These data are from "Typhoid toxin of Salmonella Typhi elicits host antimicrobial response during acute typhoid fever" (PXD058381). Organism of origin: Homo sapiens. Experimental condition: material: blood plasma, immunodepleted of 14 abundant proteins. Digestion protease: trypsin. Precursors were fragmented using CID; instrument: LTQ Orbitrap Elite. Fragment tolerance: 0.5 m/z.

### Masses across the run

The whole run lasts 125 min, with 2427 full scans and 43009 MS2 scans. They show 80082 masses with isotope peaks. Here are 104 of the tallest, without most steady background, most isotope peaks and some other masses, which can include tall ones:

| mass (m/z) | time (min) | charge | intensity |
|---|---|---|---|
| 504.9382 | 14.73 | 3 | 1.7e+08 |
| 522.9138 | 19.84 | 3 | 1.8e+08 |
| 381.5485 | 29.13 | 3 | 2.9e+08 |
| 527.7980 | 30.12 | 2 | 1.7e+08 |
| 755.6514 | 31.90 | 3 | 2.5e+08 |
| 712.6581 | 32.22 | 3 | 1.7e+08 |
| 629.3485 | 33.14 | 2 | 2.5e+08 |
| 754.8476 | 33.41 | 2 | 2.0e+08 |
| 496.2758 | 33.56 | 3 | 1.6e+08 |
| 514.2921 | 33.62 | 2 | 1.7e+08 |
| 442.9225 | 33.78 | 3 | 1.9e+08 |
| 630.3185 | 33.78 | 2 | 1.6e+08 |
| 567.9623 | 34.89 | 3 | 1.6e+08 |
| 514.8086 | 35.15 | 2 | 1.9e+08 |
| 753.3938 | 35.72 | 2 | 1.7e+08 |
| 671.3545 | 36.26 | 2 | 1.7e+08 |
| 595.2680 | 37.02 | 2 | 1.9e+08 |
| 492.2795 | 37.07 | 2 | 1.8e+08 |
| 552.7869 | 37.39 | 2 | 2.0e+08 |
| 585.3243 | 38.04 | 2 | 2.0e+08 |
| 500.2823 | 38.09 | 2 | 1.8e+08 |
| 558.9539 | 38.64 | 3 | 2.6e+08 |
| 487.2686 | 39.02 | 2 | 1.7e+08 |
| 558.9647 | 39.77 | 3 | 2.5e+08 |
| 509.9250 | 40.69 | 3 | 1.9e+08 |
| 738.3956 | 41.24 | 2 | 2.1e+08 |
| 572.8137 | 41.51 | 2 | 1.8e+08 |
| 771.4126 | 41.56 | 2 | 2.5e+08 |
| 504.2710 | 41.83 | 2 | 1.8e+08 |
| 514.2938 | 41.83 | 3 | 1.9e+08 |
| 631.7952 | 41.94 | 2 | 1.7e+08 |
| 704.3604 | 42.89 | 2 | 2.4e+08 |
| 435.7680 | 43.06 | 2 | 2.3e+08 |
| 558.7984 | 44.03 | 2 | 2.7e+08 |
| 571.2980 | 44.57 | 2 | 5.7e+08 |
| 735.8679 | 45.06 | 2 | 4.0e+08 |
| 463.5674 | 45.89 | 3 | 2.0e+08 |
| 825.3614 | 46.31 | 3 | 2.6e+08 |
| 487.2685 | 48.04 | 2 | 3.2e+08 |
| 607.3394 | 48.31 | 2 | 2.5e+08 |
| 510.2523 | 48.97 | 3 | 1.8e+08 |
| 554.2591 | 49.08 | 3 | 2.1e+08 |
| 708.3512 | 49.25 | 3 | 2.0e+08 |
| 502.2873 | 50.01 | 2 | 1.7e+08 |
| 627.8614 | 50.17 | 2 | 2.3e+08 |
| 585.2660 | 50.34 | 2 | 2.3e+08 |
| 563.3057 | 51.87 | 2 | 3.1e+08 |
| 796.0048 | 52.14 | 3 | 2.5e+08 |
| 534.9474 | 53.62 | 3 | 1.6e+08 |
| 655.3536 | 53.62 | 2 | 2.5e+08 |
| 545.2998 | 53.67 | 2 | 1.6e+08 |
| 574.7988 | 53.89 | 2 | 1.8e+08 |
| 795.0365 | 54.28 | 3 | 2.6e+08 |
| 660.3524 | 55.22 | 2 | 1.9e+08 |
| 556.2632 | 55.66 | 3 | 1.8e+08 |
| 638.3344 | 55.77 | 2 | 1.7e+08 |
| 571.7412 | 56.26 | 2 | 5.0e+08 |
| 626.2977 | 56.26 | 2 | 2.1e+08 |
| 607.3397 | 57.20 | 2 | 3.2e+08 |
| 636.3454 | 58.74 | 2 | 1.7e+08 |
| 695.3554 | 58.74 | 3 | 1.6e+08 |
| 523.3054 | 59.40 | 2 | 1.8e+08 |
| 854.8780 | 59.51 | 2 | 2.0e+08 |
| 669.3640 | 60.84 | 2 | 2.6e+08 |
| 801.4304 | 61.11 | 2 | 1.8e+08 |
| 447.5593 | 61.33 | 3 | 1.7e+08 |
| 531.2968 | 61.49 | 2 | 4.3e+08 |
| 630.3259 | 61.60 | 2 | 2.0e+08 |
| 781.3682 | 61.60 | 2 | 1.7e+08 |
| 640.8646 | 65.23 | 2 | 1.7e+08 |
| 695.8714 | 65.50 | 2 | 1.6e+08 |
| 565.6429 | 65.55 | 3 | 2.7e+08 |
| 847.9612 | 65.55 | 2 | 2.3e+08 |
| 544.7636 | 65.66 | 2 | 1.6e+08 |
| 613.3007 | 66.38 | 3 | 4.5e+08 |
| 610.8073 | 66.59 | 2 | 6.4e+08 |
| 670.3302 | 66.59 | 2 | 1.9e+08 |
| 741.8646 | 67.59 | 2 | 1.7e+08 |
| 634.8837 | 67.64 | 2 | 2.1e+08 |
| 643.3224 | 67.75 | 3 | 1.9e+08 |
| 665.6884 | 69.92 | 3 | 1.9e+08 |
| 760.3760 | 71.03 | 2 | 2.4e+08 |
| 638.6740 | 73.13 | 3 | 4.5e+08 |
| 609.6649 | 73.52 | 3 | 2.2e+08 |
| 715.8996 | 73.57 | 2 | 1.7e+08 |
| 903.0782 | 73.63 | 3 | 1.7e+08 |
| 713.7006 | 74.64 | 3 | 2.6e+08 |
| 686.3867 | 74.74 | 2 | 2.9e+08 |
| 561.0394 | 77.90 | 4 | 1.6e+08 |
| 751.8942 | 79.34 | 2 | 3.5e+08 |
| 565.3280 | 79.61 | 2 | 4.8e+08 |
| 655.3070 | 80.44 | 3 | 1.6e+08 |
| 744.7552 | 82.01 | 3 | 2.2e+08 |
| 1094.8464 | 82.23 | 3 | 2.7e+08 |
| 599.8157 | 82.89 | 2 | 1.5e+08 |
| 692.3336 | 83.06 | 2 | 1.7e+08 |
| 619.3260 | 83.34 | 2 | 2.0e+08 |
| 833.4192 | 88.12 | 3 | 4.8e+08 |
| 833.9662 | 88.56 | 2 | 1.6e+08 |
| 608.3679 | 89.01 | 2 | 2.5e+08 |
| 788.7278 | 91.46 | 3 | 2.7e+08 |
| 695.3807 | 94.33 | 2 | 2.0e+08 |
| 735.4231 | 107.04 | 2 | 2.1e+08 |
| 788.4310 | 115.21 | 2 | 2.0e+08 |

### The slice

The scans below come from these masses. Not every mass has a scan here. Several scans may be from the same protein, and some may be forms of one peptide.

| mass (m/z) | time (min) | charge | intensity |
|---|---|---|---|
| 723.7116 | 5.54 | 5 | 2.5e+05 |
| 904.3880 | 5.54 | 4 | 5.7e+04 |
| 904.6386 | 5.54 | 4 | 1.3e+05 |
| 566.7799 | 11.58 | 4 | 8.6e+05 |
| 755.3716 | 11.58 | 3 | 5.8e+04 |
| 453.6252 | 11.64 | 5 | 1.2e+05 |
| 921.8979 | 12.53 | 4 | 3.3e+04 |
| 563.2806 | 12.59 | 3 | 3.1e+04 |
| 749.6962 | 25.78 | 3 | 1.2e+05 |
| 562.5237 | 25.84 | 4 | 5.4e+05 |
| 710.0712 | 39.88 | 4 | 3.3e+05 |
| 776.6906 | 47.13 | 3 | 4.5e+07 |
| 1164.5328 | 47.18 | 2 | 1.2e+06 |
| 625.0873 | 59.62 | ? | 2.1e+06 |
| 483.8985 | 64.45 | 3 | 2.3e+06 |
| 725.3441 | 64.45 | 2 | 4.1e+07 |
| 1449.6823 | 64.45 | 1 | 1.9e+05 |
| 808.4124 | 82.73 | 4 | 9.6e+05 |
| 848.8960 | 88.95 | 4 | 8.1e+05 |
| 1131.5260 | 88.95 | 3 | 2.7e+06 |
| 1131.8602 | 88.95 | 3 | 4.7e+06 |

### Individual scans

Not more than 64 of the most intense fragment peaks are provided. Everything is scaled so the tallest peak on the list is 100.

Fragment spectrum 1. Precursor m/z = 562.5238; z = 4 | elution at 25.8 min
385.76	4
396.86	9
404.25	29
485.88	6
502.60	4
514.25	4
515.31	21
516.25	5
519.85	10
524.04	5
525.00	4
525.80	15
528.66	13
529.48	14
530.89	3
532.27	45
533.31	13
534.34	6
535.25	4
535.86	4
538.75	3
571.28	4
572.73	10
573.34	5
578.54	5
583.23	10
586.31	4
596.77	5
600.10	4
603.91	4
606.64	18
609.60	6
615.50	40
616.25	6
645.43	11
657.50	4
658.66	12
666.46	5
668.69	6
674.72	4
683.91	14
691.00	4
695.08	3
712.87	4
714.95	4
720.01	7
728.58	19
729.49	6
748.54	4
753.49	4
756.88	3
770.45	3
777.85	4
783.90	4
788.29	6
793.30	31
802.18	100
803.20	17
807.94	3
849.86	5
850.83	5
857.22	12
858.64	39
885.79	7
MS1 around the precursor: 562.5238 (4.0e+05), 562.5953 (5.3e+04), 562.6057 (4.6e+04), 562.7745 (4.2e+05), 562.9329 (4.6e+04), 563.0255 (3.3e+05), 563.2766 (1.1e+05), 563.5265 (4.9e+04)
Labelled peaks:
y4 404.25
y5 +Q 532.27
y6 +I 645.43
y7++ +F 396.86
b7 788.29
b13++ 728.58
b14++ +F 802.18
b15++ +I 858.64
b15+++ 572.73
b16+++ +Q 615.50
y5-NH3 515.31
y5-NH3 13C 516.25
Assignment: C(+39.99)TTNKLSEKHEGSFIQGAEK, probability 65%; else something else, probability 35%
Source protein: Complement component C6 (C6, P13671), if the peptide is right

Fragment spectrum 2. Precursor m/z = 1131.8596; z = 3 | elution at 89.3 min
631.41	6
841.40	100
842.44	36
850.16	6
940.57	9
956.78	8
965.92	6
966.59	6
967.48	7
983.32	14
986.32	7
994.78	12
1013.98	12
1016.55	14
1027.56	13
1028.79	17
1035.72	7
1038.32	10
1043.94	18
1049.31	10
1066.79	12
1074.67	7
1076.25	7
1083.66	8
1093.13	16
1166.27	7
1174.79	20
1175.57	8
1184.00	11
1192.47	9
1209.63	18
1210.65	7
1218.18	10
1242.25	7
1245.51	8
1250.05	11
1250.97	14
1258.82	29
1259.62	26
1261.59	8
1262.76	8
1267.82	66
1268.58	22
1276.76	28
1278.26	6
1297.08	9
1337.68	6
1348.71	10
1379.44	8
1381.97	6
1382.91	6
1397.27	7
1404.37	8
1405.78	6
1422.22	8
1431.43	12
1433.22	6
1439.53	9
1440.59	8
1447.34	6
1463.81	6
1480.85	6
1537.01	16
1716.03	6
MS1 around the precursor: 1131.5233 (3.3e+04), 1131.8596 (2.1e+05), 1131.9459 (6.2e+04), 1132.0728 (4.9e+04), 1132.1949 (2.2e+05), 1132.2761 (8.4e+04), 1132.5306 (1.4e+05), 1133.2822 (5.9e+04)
Labelled peaks:
y7 841.40
y8 +V 940.57
y9 +S 1027.56
y11 +SF 1261.59
y12 +S 1348.71
y13 +G 1405.78
y20++ 1028.79
y24++ 1278.26
b9 967.48
b11 +NQ 1209.63
b12 +Q 1337.68
b16 1716.03
b18++ +SQ 965.92
b19++ +G 994.78
b21++ +GS 1066.79
b23++ +SF 1184.00
b25++ +SV 1276.76
b27++ +PI 1381.97
b29++ +FY 1537.01
y21-H2O++ 1083.66
b11-NH3 1192.47
b14-H2O 1463.81
b20-H2O++ 1013.98
b24-H2O++ 1218.18
b25-H2O++ 1267.82
y10 or b23-H2O++ 1174.79
y7 13C 842.44
b11 13C 1210.65
Assignment: DLTSLGHNENQQGSFSSQGGSSFSVPIFYSSK picked at isotope +1, probability 45%; else DLTSLGHNENQQGSFSSQ(+0.98)GGSSFSVPIFYSSK, probability 30%; else something else, probability 25%
Source protein: Complement component C6 (C6, P13671), if the peptide is right

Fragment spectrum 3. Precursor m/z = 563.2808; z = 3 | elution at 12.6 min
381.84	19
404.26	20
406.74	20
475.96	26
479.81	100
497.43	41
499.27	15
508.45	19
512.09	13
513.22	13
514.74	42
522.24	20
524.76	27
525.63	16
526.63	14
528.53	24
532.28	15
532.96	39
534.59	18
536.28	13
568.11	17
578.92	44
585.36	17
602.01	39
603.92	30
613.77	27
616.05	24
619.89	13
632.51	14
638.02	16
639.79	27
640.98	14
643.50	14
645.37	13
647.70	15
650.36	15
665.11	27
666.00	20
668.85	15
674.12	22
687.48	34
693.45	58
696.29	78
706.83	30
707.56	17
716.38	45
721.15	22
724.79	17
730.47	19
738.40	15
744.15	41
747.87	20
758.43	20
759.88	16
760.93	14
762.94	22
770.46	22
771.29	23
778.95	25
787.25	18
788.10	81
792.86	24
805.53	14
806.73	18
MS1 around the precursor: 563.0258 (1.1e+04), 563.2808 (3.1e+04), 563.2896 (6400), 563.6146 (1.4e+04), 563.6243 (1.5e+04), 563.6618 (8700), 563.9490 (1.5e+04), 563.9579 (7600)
Labelled peaks:
y4 404.26
y5 +Q 532.28
y6 +I 645.37
y11++ 602.01
y13++ +EK 730.47
y14++ +S(+27.99) 788.10
b9++ 522.24
b10++ +I 578.92
b13++ +QGA 706.83
b14+++ +E 514.74
Assignment: LS(+27.99)EKHEGSFIQGAEK, probability 40%; else LSEKHEGS(+27.99)FIQGAEK, probability 25%; else (+27.99)-LSEKHEGSFIQGAEK, probability 20%; else something else, probability 15%
Source protein: Complement component C6 (C6, P13671)

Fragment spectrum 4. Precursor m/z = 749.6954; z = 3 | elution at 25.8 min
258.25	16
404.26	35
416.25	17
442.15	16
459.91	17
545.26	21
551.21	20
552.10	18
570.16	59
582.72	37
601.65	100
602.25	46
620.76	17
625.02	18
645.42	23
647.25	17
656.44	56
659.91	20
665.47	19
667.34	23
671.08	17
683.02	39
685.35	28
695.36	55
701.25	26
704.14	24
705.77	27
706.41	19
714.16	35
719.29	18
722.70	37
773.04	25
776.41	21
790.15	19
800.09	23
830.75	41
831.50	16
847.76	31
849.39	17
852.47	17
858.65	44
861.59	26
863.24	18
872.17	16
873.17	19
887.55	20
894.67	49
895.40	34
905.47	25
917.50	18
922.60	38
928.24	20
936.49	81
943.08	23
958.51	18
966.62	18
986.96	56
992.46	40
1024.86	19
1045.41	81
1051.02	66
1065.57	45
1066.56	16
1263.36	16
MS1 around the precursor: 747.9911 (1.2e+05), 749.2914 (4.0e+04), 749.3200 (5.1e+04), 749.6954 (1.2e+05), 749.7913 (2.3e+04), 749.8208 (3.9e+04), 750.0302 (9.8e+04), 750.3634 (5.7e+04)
Labelled peaks:
y4 404.26
y6 +IQ 645.42
y9 +GSF 936.49
y10 +E 1065.57
y11++ +H 601.65
y15++ 830.75
y16++ +K 894.67
y17++ +N(-17.03) 943.08
b8 917.50
b9 +K 1045.41
b11++ +HE 656.44
b15++ 858.65
b16++ +Q 922.60
b18++ +GA 986.96
b19++ +E 1051.02
b4-H2O 442.15
b13-H2O++ 719.29
b15-H2O++ 849.39
b6 or b19+++ 701.25
y10 13C 1066.56
Assignment: C(+57.02)TTN(-17.03)KLSEKHEGSFIQGAEK, probability 75%; else something else, probability 25%
Source protein: Complement component C6 (C6, P13671), if the peptide is right

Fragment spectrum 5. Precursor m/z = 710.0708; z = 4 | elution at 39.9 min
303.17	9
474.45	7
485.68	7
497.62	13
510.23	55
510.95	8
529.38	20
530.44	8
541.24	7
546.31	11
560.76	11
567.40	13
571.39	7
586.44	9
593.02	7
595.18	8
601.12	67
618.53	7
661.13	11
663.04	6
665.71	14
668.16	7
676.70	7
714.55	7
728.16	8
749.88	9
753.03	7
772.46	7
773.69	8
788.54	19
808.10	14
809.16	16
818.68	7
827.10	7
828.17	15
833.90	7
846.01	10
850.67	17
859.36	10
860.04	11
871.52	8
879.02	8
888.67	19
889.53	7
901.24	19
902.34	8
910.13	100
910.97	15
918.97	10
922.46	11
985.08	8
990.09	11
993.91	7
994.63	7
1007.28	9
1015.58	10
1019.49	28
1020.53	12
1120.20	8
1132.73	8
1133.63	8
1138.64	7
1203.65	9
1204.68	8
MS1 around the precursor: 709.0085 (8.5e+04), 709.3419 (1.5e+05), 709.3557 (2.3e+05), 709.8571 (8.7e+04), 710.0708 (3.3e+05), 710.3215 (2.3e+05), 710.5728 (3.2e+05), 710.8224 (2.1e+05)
Labelled peaks:
y2 +QR 303.17
y4 +QD 546.31
y7 +NFD 922.46
y8 +P 1019.49
y9++ +T 560.76
b14++ 809.16
b16++ +TT 910.13
b18++ +PN 1015.58
b22+++ 846.01
b23+++ +Q 888.67
y10-H2O 1203.65
b16-H2O+++ 601.12
y8++ or b4-NH3 510.23
b15++ or y14-H2O++ 859.36
y8 13C 1020.53
y10-H2O 13C 1204.68
Assignment: C(+57.02)THKGRPGPQ(-17.03)PWC(+57.02)ATTPNFDQDQR, probability 30%; else something else, probability 70%
Source protein: Coagulation factor XII (F12, P00748), if the peptide is right

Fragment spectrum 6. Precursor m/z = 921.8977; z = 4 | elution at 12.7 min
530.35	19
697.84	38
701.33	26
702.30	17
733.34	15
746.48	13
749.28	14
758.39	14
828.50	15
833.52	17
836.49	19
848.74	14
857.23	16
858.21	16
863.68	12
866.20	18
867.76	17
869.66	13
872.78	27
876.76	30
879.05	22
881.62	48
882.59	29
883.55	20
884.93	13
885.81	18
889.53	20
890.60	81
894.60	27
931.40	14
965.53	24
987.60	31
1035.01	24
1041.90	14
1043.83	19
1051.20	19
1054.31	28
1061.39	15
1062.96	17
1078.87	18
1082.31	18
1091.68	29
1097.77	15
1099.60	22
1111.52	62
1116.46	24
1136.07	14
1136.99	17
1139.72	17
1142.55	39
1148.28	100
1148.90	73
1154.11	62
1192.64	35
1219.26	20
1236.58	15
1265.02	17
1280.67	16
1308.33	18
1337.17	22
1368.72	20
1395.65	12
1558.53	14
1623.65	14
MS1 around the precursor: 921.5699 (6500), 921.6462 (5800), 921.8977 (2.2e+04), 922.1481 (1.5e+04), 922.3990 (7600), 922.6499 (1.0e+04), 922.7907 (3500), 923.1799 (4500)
Labelled peaks:
y6 701.33
y13 1395.65
y20++ 1041.90
y22++ +QS 1148.90
y23++ +S 1192.64
y25++ +GS 1265.02
y26++ +S 1308.33
y33+++ 1111.52
y34+++ +Q 1154.11
b15++ 758.39
b23-H2O++ 1136.07
y32+++ or b33+++ 1082.31
b22++ or y10-H2O 1116.46
Assignment: SHQSSYGQHGSGSSQSSGYGQHGSSSGQTFGFGQHR picked at isotope +1, probability 85%; else something else, probability 15%
Source protein: Filaggrin-2 (FLG2, Q5D862), a common contaminant

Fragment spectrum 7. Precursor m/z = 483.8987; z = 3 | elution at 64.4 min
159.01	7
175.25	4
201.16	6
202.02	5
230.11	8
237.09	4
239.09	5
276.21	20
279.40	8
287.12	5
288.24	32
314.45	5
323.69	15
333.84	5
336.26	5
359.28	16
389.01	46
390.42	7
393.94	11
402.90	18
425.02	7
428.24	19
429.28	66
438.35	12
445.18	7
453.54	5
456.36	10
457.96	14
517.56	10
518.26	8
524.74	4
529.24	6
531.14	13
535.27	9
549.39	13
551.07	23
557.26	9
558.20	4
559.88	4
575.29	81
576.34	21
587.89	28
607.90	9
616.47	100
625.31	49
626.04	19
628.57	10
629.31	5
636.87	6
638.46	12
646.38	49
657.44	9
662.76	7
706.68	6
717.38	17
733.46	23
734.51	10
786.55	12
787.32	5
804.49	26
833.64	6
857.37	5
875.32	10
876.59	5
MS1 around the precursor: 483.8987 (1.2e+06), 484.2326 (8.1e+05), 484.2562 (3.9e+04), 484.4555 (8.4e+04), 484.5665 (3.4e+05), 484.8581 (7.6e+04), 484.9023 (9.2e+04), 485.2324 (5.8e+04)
Labelled peaks:
y1 +R 175.25
y2 +T 276.21
y3 +L 389.01
y4 +W 575.29
y4++ 288.24
y5 +A 646.38
y6 +S 733.46
y10++ 559.88
y11++ +M 625.31
b2 +AE 201.16
b5 +MAD 518.26
b7 +QA 717.38
b7++ 359.28
b9 +SA 875.32
b9++ 438.35
b10++ +W 531.14
b11++ +L 587.89
b12++ +T 638.46
y8-H2O++ 457.96
y11-H2O++ 616.47
b9-H2O 857.37
b9-H2O++ 429.28
b6++ or y5++ 323.69
b8-H2O++ or y7-H2O++ 393.94
y7++ or b8++ 402.90
y7 or b8 804.49
imm(W) 159.01
y4 13C 576.34
y6 13C 734.51
Assignment: AEMADQASAWLTR, probability 95%
Source protein: Complement C4-A (C4A, P0C0L4)

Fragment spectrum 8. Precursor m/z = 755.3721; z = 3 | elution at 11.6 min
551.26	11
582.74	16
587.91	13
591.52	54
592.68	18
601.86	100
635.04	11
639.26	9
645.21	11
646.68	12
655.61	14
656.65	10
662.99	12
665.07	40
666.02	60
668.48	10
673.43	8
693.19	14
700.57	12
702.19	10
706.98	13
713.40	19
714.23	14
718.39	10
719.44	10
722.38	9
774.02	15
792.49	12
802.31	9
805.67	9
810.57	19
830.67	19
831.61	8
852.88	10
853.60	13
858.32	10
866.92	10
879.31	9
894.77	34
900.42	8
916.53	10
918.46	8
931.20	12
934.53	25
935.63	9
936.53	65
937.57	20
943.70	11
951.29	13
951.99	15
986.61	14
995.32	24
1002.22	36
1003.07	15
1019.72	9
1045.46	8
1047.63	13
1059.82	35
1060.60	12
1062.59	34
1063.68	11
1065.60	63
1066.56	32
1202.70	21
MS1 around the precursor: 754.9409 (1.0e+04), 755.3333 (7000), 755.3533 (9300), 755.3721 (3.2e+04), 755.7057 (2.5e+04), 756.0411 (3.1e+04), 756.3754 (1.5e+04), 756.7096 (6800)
Labelled peaks:
y7 792.49
y9 +GS 936.53
y10 +E 1065.60
y11 +H 1202.70
y11++ 601.86
y12++ +K 666.02
y14++ +SE 774.02
y15++ +L 830.67
y16++ +K 894.77
y18++ +TN 1002.22
b6 718.39
b8 +SE 934.53
b9 +K 1062.59
b11++ +HE 665.07
b14++ +GSF 810.57
b15++ +I 866.92
b16++ +Q 931.20
b18++ +GA 995.32
b19++ +E 1059.82
b8-H2O 916.53
b10-H2O++ 591.52
b8 13C 935.63
y9 13C 937.57
b9 13C 1063.68
y10 13C 1066.56
Assignment: C(+57.02)TTNKLSEKHEGSFIQGAEK, probability 99%
Source protein: Complement component C6 (C6, P13671)

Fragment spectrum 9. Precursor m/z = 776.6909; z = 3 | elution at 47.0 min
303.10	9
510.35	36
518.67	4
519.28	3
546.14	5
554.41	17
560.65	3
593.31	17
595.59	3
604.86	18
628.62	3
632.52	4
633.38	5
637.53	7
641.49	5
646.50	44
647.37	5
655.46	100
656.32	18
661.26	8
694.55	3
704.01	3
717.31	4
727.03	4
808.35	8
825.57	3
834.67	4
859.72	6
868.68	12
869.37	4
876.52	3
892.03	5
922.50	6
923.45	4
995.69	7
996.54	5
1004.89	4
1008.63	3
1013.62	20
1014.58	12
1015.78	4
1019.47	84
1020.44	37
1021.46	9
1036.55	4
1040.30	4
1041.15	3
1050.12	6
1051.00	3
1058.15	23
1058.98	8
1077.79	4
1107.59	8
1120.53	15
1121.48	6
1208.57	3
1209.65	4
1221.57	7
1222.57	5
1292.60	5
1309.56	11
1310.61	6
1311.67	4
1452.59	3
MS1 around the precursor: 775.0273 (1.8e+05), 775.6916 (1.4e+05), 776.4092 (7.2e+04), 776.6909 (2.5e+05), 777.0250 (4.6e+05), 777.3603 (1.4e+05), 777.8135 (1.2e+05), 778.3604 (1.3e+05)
Labelled peaks:
y2 +QR 303.10
y5 +DQD 661.26
y6 +F 808.35
y7 +N 922.50
y8 +P 1019.47
y8++ 510.35
y9 +T 1120.53
y10 +T 1221.57
y11 +A 1292.60
y12 +C(+57.02) 1452.59
y12++ 727.03
y14++ +PW 868.68
y18++ 1058.15
b6 593.31
b8 +PW 876.52
b9 +C(+57.02) 1036.55
b10 +A 1107.59
b10++ 554.41
b11 +T 1208.57
b11++ 604.86
b12 +T 1309.56
b12++ 655.46
b13++ +P 704.01
b16++ +NFD 892.03
b18++ +QD 1013.62
b12-H2O++ or y11++ 646.50
y8 13C 1020.44
y9 13C 1121.48
y10 13C 1222.57
b12 13C 1310.61
Assignment: GRPGPQPWC(+57.02)ATTPNFDQDQR, probability 99%
Source protein: Coagulation factor XII (F12, P00748)

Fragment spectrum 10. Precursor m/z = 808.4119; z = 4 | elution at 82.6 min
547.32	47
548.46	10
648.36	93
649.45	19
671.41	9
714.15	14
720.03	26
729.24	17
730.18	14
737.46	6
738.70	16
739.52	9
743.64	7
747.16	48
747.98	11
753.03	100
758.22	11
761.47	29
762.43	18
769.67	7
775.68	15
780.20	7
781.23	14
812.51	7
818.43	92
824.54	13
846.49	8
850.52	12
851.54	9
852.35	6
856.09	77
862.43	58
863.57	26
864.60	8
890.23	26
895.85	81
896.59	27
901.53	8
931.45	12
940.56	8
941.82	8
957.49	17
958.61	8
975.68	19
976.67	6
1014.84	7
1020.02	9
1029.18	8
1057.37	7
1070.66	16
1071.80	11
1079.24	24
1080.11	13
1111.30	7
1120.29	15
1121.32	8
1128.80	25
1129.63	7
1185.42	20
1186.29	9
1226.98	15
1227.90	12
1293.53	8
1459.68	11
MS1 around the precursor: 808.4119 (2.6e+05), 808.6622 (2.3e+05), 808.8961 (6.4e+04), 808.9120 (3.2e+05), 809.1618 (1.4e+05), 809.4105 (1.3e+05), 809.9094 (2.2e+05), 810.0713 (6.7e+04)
Labelled peaks:
y4 547.32
y5 +T 648.36
y6 +I 761.47
y7 +T 862.43
y8 +L 975.68
b19++ 1128.80
b19+++ 753.03
b9-NH3 1057.37
y18+++ or b18+++ 720.03
y18++ or b18++ 1079.24
b20++ or b10-H2O 1185.42
y4 13C 548.46
y5 13C 649.45
y6 13C 762.43
y7 13C 863.57
y8 13C 976.67
Assignment: QGDVEC(+57.02)QRTEC(+57.02)IKPVVQEVLTITPFQR, probability 90%
Source protein: Complement component C6 (C6, P13671)

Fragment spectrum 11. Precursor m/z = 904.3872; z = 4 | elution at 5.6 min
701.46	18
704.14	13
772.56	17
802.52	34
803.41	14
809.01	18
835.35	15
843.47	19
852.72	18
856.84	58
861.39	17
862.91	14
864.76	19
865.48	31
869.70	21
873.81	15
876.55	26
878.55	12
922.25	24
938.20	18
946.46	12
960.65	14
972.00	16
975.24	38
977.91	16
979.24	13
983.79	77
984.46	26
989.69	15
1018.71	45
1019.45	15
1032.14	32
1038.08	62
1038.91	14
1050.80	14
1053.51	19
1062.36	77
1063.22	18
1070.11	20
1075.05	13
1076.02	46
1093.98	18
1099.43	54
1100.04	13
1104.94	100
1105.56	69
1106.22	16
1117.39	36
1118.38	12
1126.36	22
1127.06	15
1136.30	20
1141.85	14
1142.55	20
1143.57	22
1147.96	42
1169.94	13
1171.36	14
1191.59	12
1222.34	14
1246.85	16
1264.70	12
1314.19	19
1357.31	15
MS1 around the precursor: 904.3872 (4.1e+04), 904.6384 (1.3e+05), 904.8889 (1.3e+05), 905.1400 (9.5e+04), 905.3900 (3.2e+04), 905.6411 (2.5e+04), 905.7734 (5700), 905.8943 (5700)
Labelled peaks:
y6 701.46
y7 +T 802.52
y18++ 946.46
y19++ +G 975.24
y20++ +S 1018.71
y21++ +S 1062.36
y30+++ 983.79
y31+++ +Y 1038.08
y32+++ +N 1076.02
b8-NH3 835.35
b22++ or y33+++ 1104.94
y7 13C 803.41
Assignment: SSQSNYGQHGSGSSQSSGYGQHGSSSGQTTGFGQHR, probability 99%
Source protein: Filaggrin-2 (FLG2, Q5D862), a common contaminant

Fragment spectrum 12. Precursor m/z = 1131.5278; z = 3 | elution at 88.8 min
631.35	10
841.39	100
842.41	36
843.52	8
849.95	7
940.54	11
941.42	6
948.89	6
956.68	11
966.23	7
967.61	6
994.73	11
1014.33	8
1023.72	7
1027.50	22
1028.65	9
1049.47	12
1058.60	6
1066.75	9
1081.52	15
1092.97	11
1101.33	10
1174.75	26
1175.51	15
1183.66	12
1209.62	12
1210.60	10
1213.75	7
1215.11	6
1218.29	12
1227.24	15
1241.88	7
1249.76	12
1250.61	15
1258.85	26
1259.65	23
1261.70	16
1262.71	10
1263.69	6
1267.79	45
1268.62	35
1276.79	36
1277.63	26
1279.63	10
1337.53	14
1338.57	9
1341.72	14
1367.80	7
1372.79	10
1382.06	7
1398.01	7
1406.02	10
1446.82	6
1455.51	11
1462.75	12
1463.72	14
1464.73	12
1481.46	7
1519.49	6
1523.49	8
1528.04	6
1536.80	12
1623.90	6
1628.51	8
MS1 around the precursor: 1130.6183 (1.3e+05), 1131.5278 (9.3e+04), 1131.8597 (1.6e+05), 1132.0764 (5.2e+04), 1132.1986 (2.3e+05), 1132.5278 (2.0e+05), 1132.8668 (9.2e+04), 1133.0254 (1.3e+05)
Labelled peaks:
y5 631.35
y7 +PI 841.39
y8 +V 940.54
y9 +S 1027.50
y11 +SF 1261.70
y14 +GGS 1462.75
y18++ 956.68
y21++ +QGS 1092.97
y23++ +NQ 1213.75
b9 967.61
b10 +N 1081.52
b11 +Q 1209.62
b12 +Q 1337.53
b18++ 966.23
b19++ +G 994.73
b21++ +GS 1066.75
b23++ +SF 1183.66
b24++ +S 1227.24
b25++ +V 1276.79
b27++ +PI 1382.06
b28++ +F 1455.51
b29++ +Y 1536.80
b31++ +SS 1623.90
b14-H2O 1463.72
b24-H2O++ 1218.29
b25-H2O++ 1267.79
b27-H2O++ 1372.79
y10 or b23-H2O++ 1174.75
y7 13C 842.41
y8 13C 941.42
b11 13C 1210.60
y11 13C 1262.71
b12 13C 1338.57
b14-H2O 13C 1464.73
Assignment: DLTSLGHNENQQGSFSSQGGSSFSVPIFYSSK, probability 99%
Source protein: Complement component C6 (C6, P13671)

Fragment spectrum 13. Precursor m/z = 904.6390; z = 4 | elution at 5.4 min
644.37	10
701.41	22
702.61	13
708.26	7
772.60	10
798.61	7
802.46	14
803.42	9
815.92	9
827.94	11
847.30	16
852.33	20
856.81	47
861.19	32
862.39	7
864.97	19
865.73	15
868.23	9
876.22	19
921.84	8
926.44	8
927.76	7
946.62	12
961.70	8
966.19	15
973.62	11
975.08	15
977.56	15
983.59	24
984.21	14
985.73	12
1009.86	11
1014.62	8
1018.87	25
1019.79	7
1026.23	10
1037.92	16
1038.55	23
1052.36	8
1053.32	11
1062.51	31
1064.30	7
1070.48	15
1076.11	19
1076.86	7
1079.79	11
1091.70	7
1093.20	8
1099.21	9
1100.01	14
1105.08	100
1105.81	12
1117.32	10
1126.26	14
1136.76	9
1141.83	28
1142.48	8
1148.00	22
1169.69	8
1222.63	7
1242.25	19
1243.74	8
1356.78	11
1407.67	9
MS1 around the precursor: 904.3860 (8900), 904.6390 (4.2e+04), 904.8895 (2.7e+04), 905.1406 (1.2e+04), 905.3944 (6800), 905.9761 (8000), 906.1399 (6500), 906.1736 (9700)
Labelled peaks:
y5 644.37
y6 +G 701.41
y7 +T 802.46
y15++ 772.60
y17++ +GQ 864.97
y18++ +Y 946.62
y19++ +G 975.08
y20++ +S 1018.87
y22++ +QS 1126.26
y23++ +S 1169.69
y32+++ 1076.11
b8 852.33
b28++ 1356.78
y9-NH3 1014.62
b22++ or y33+++ 1105.08
y7 13C 803.42
Assignment: SSQSNYGQHGSGSSQSSGYGQHGSSSGQTTGFGQHR picked at isotope +1, probability 85%; else something else, probability 15%
Source protein: Filaggrin-2 (FLG2, Q5D862), a common contaminant

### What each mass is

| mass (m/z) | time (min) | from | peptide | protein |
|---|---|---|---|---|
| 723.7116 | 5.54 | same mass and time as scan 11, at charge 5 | SSQSNYGQHGSGSSQSSGYGQHGSSSGQTTGFGQHR | FLG2, a contaminant |
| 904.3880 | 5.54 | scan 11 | SSQSNYGQHGSGSSQSSGYGQHGSSSGQTTGFGQHR | FLG2, a contaminant |
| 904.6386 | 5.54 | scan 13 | SSQSNYGQHGSGSSQSSGYGQHGSSSGQTTGFGQHR picked at isotope +1 | FLG2, a contaminant |
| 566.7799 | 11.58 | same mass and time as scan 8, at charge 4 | C(+57.02)TTNKLSEKHEGSFIQGAEK | C6 |
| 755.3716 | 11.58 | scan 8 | C(+57.02)TTNKLSEKHEGSFIQGAEK | C6 |
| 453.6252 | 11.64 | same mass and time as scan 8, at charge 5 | C(+57.02)TTNKLSEKHEGSFIQGAEK | C6 |
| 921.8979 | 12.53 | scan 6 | SHQSSYGQHGSGSSQSSGYGQHGSSSGQTFGFGQHR picked at isotope +1 | FLG2, a contaminant |
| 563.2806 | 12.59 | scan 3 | LS(+27.99)EKHEGSFIQGAEK (site uncertain) | C6 |
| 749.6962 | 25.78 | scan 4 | C(+57.02)TTN(-17.03)KLSEKHEGSFIQGAEK (uncertain) | C6, if the peptide is right |
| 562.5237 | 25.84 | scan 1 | C(+39.99)TTNKLSEKHEGSFIQGAEK (uncertain) | C6, if the peptide is right |
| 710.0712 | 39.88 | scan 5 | C(+57.02)THKGRPGPQ(-17.03)PWC(+57.02)ATTPNFDQDQR (only a guess) | F12, if the peptide is right |
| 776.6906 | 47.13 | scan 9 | GRPGPQPWC(+57.02)ATTPNFDQDQR | F12 |
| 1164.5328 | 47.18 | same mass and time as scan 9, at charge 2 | GRPGPQPWC(+57.02)ATTPNFDQDQR | F12 |
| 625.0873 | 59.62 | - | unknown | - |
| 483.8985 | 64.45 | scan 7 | AEMADQASAWLTR | C4A |
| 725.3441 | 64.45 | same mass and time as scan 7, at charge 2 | AEMADQASAWLTR | C4A |
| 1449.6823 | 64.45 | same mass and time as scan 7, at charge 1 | AEMADQASAWLTR | C4A |
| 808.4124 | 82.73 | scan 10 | QGDVEC(+57.02)QRTEC(+57.02)IKPVVQEVLTITPFQR | C6 |
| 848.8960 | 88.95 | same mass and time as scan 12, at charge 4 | DLTSLGHNENQQGSFSSQGGSSFSVPIFYSSK | C6 |
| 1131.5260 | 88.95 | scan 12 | DLTSLGHNENQQGSFSSQGGSSFSVPIFYSSK | C6 |
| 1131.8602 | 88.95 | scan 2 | DLTSLGHNENQQGSFSSQGGSSFSVPIFYSSK picked at isotope +1 (only a guess) | C6, if the peptide is right |

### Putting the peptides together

- Scans 3, 8, 10 and 12: 4 peptides of Complement component C6 (C6, P13671). These scans cover residues 257-288, 420-439 and 694-720 of its 934 residues. Scans 1, 2 and 4 may belong here too.
- Scans 6, 11 and 13: 2 peptides of Filaggrin-2 (FLG2, Q5D862), a common contaminant. These scans cover residues 917-952 and 994-1029 of its 2391 residues.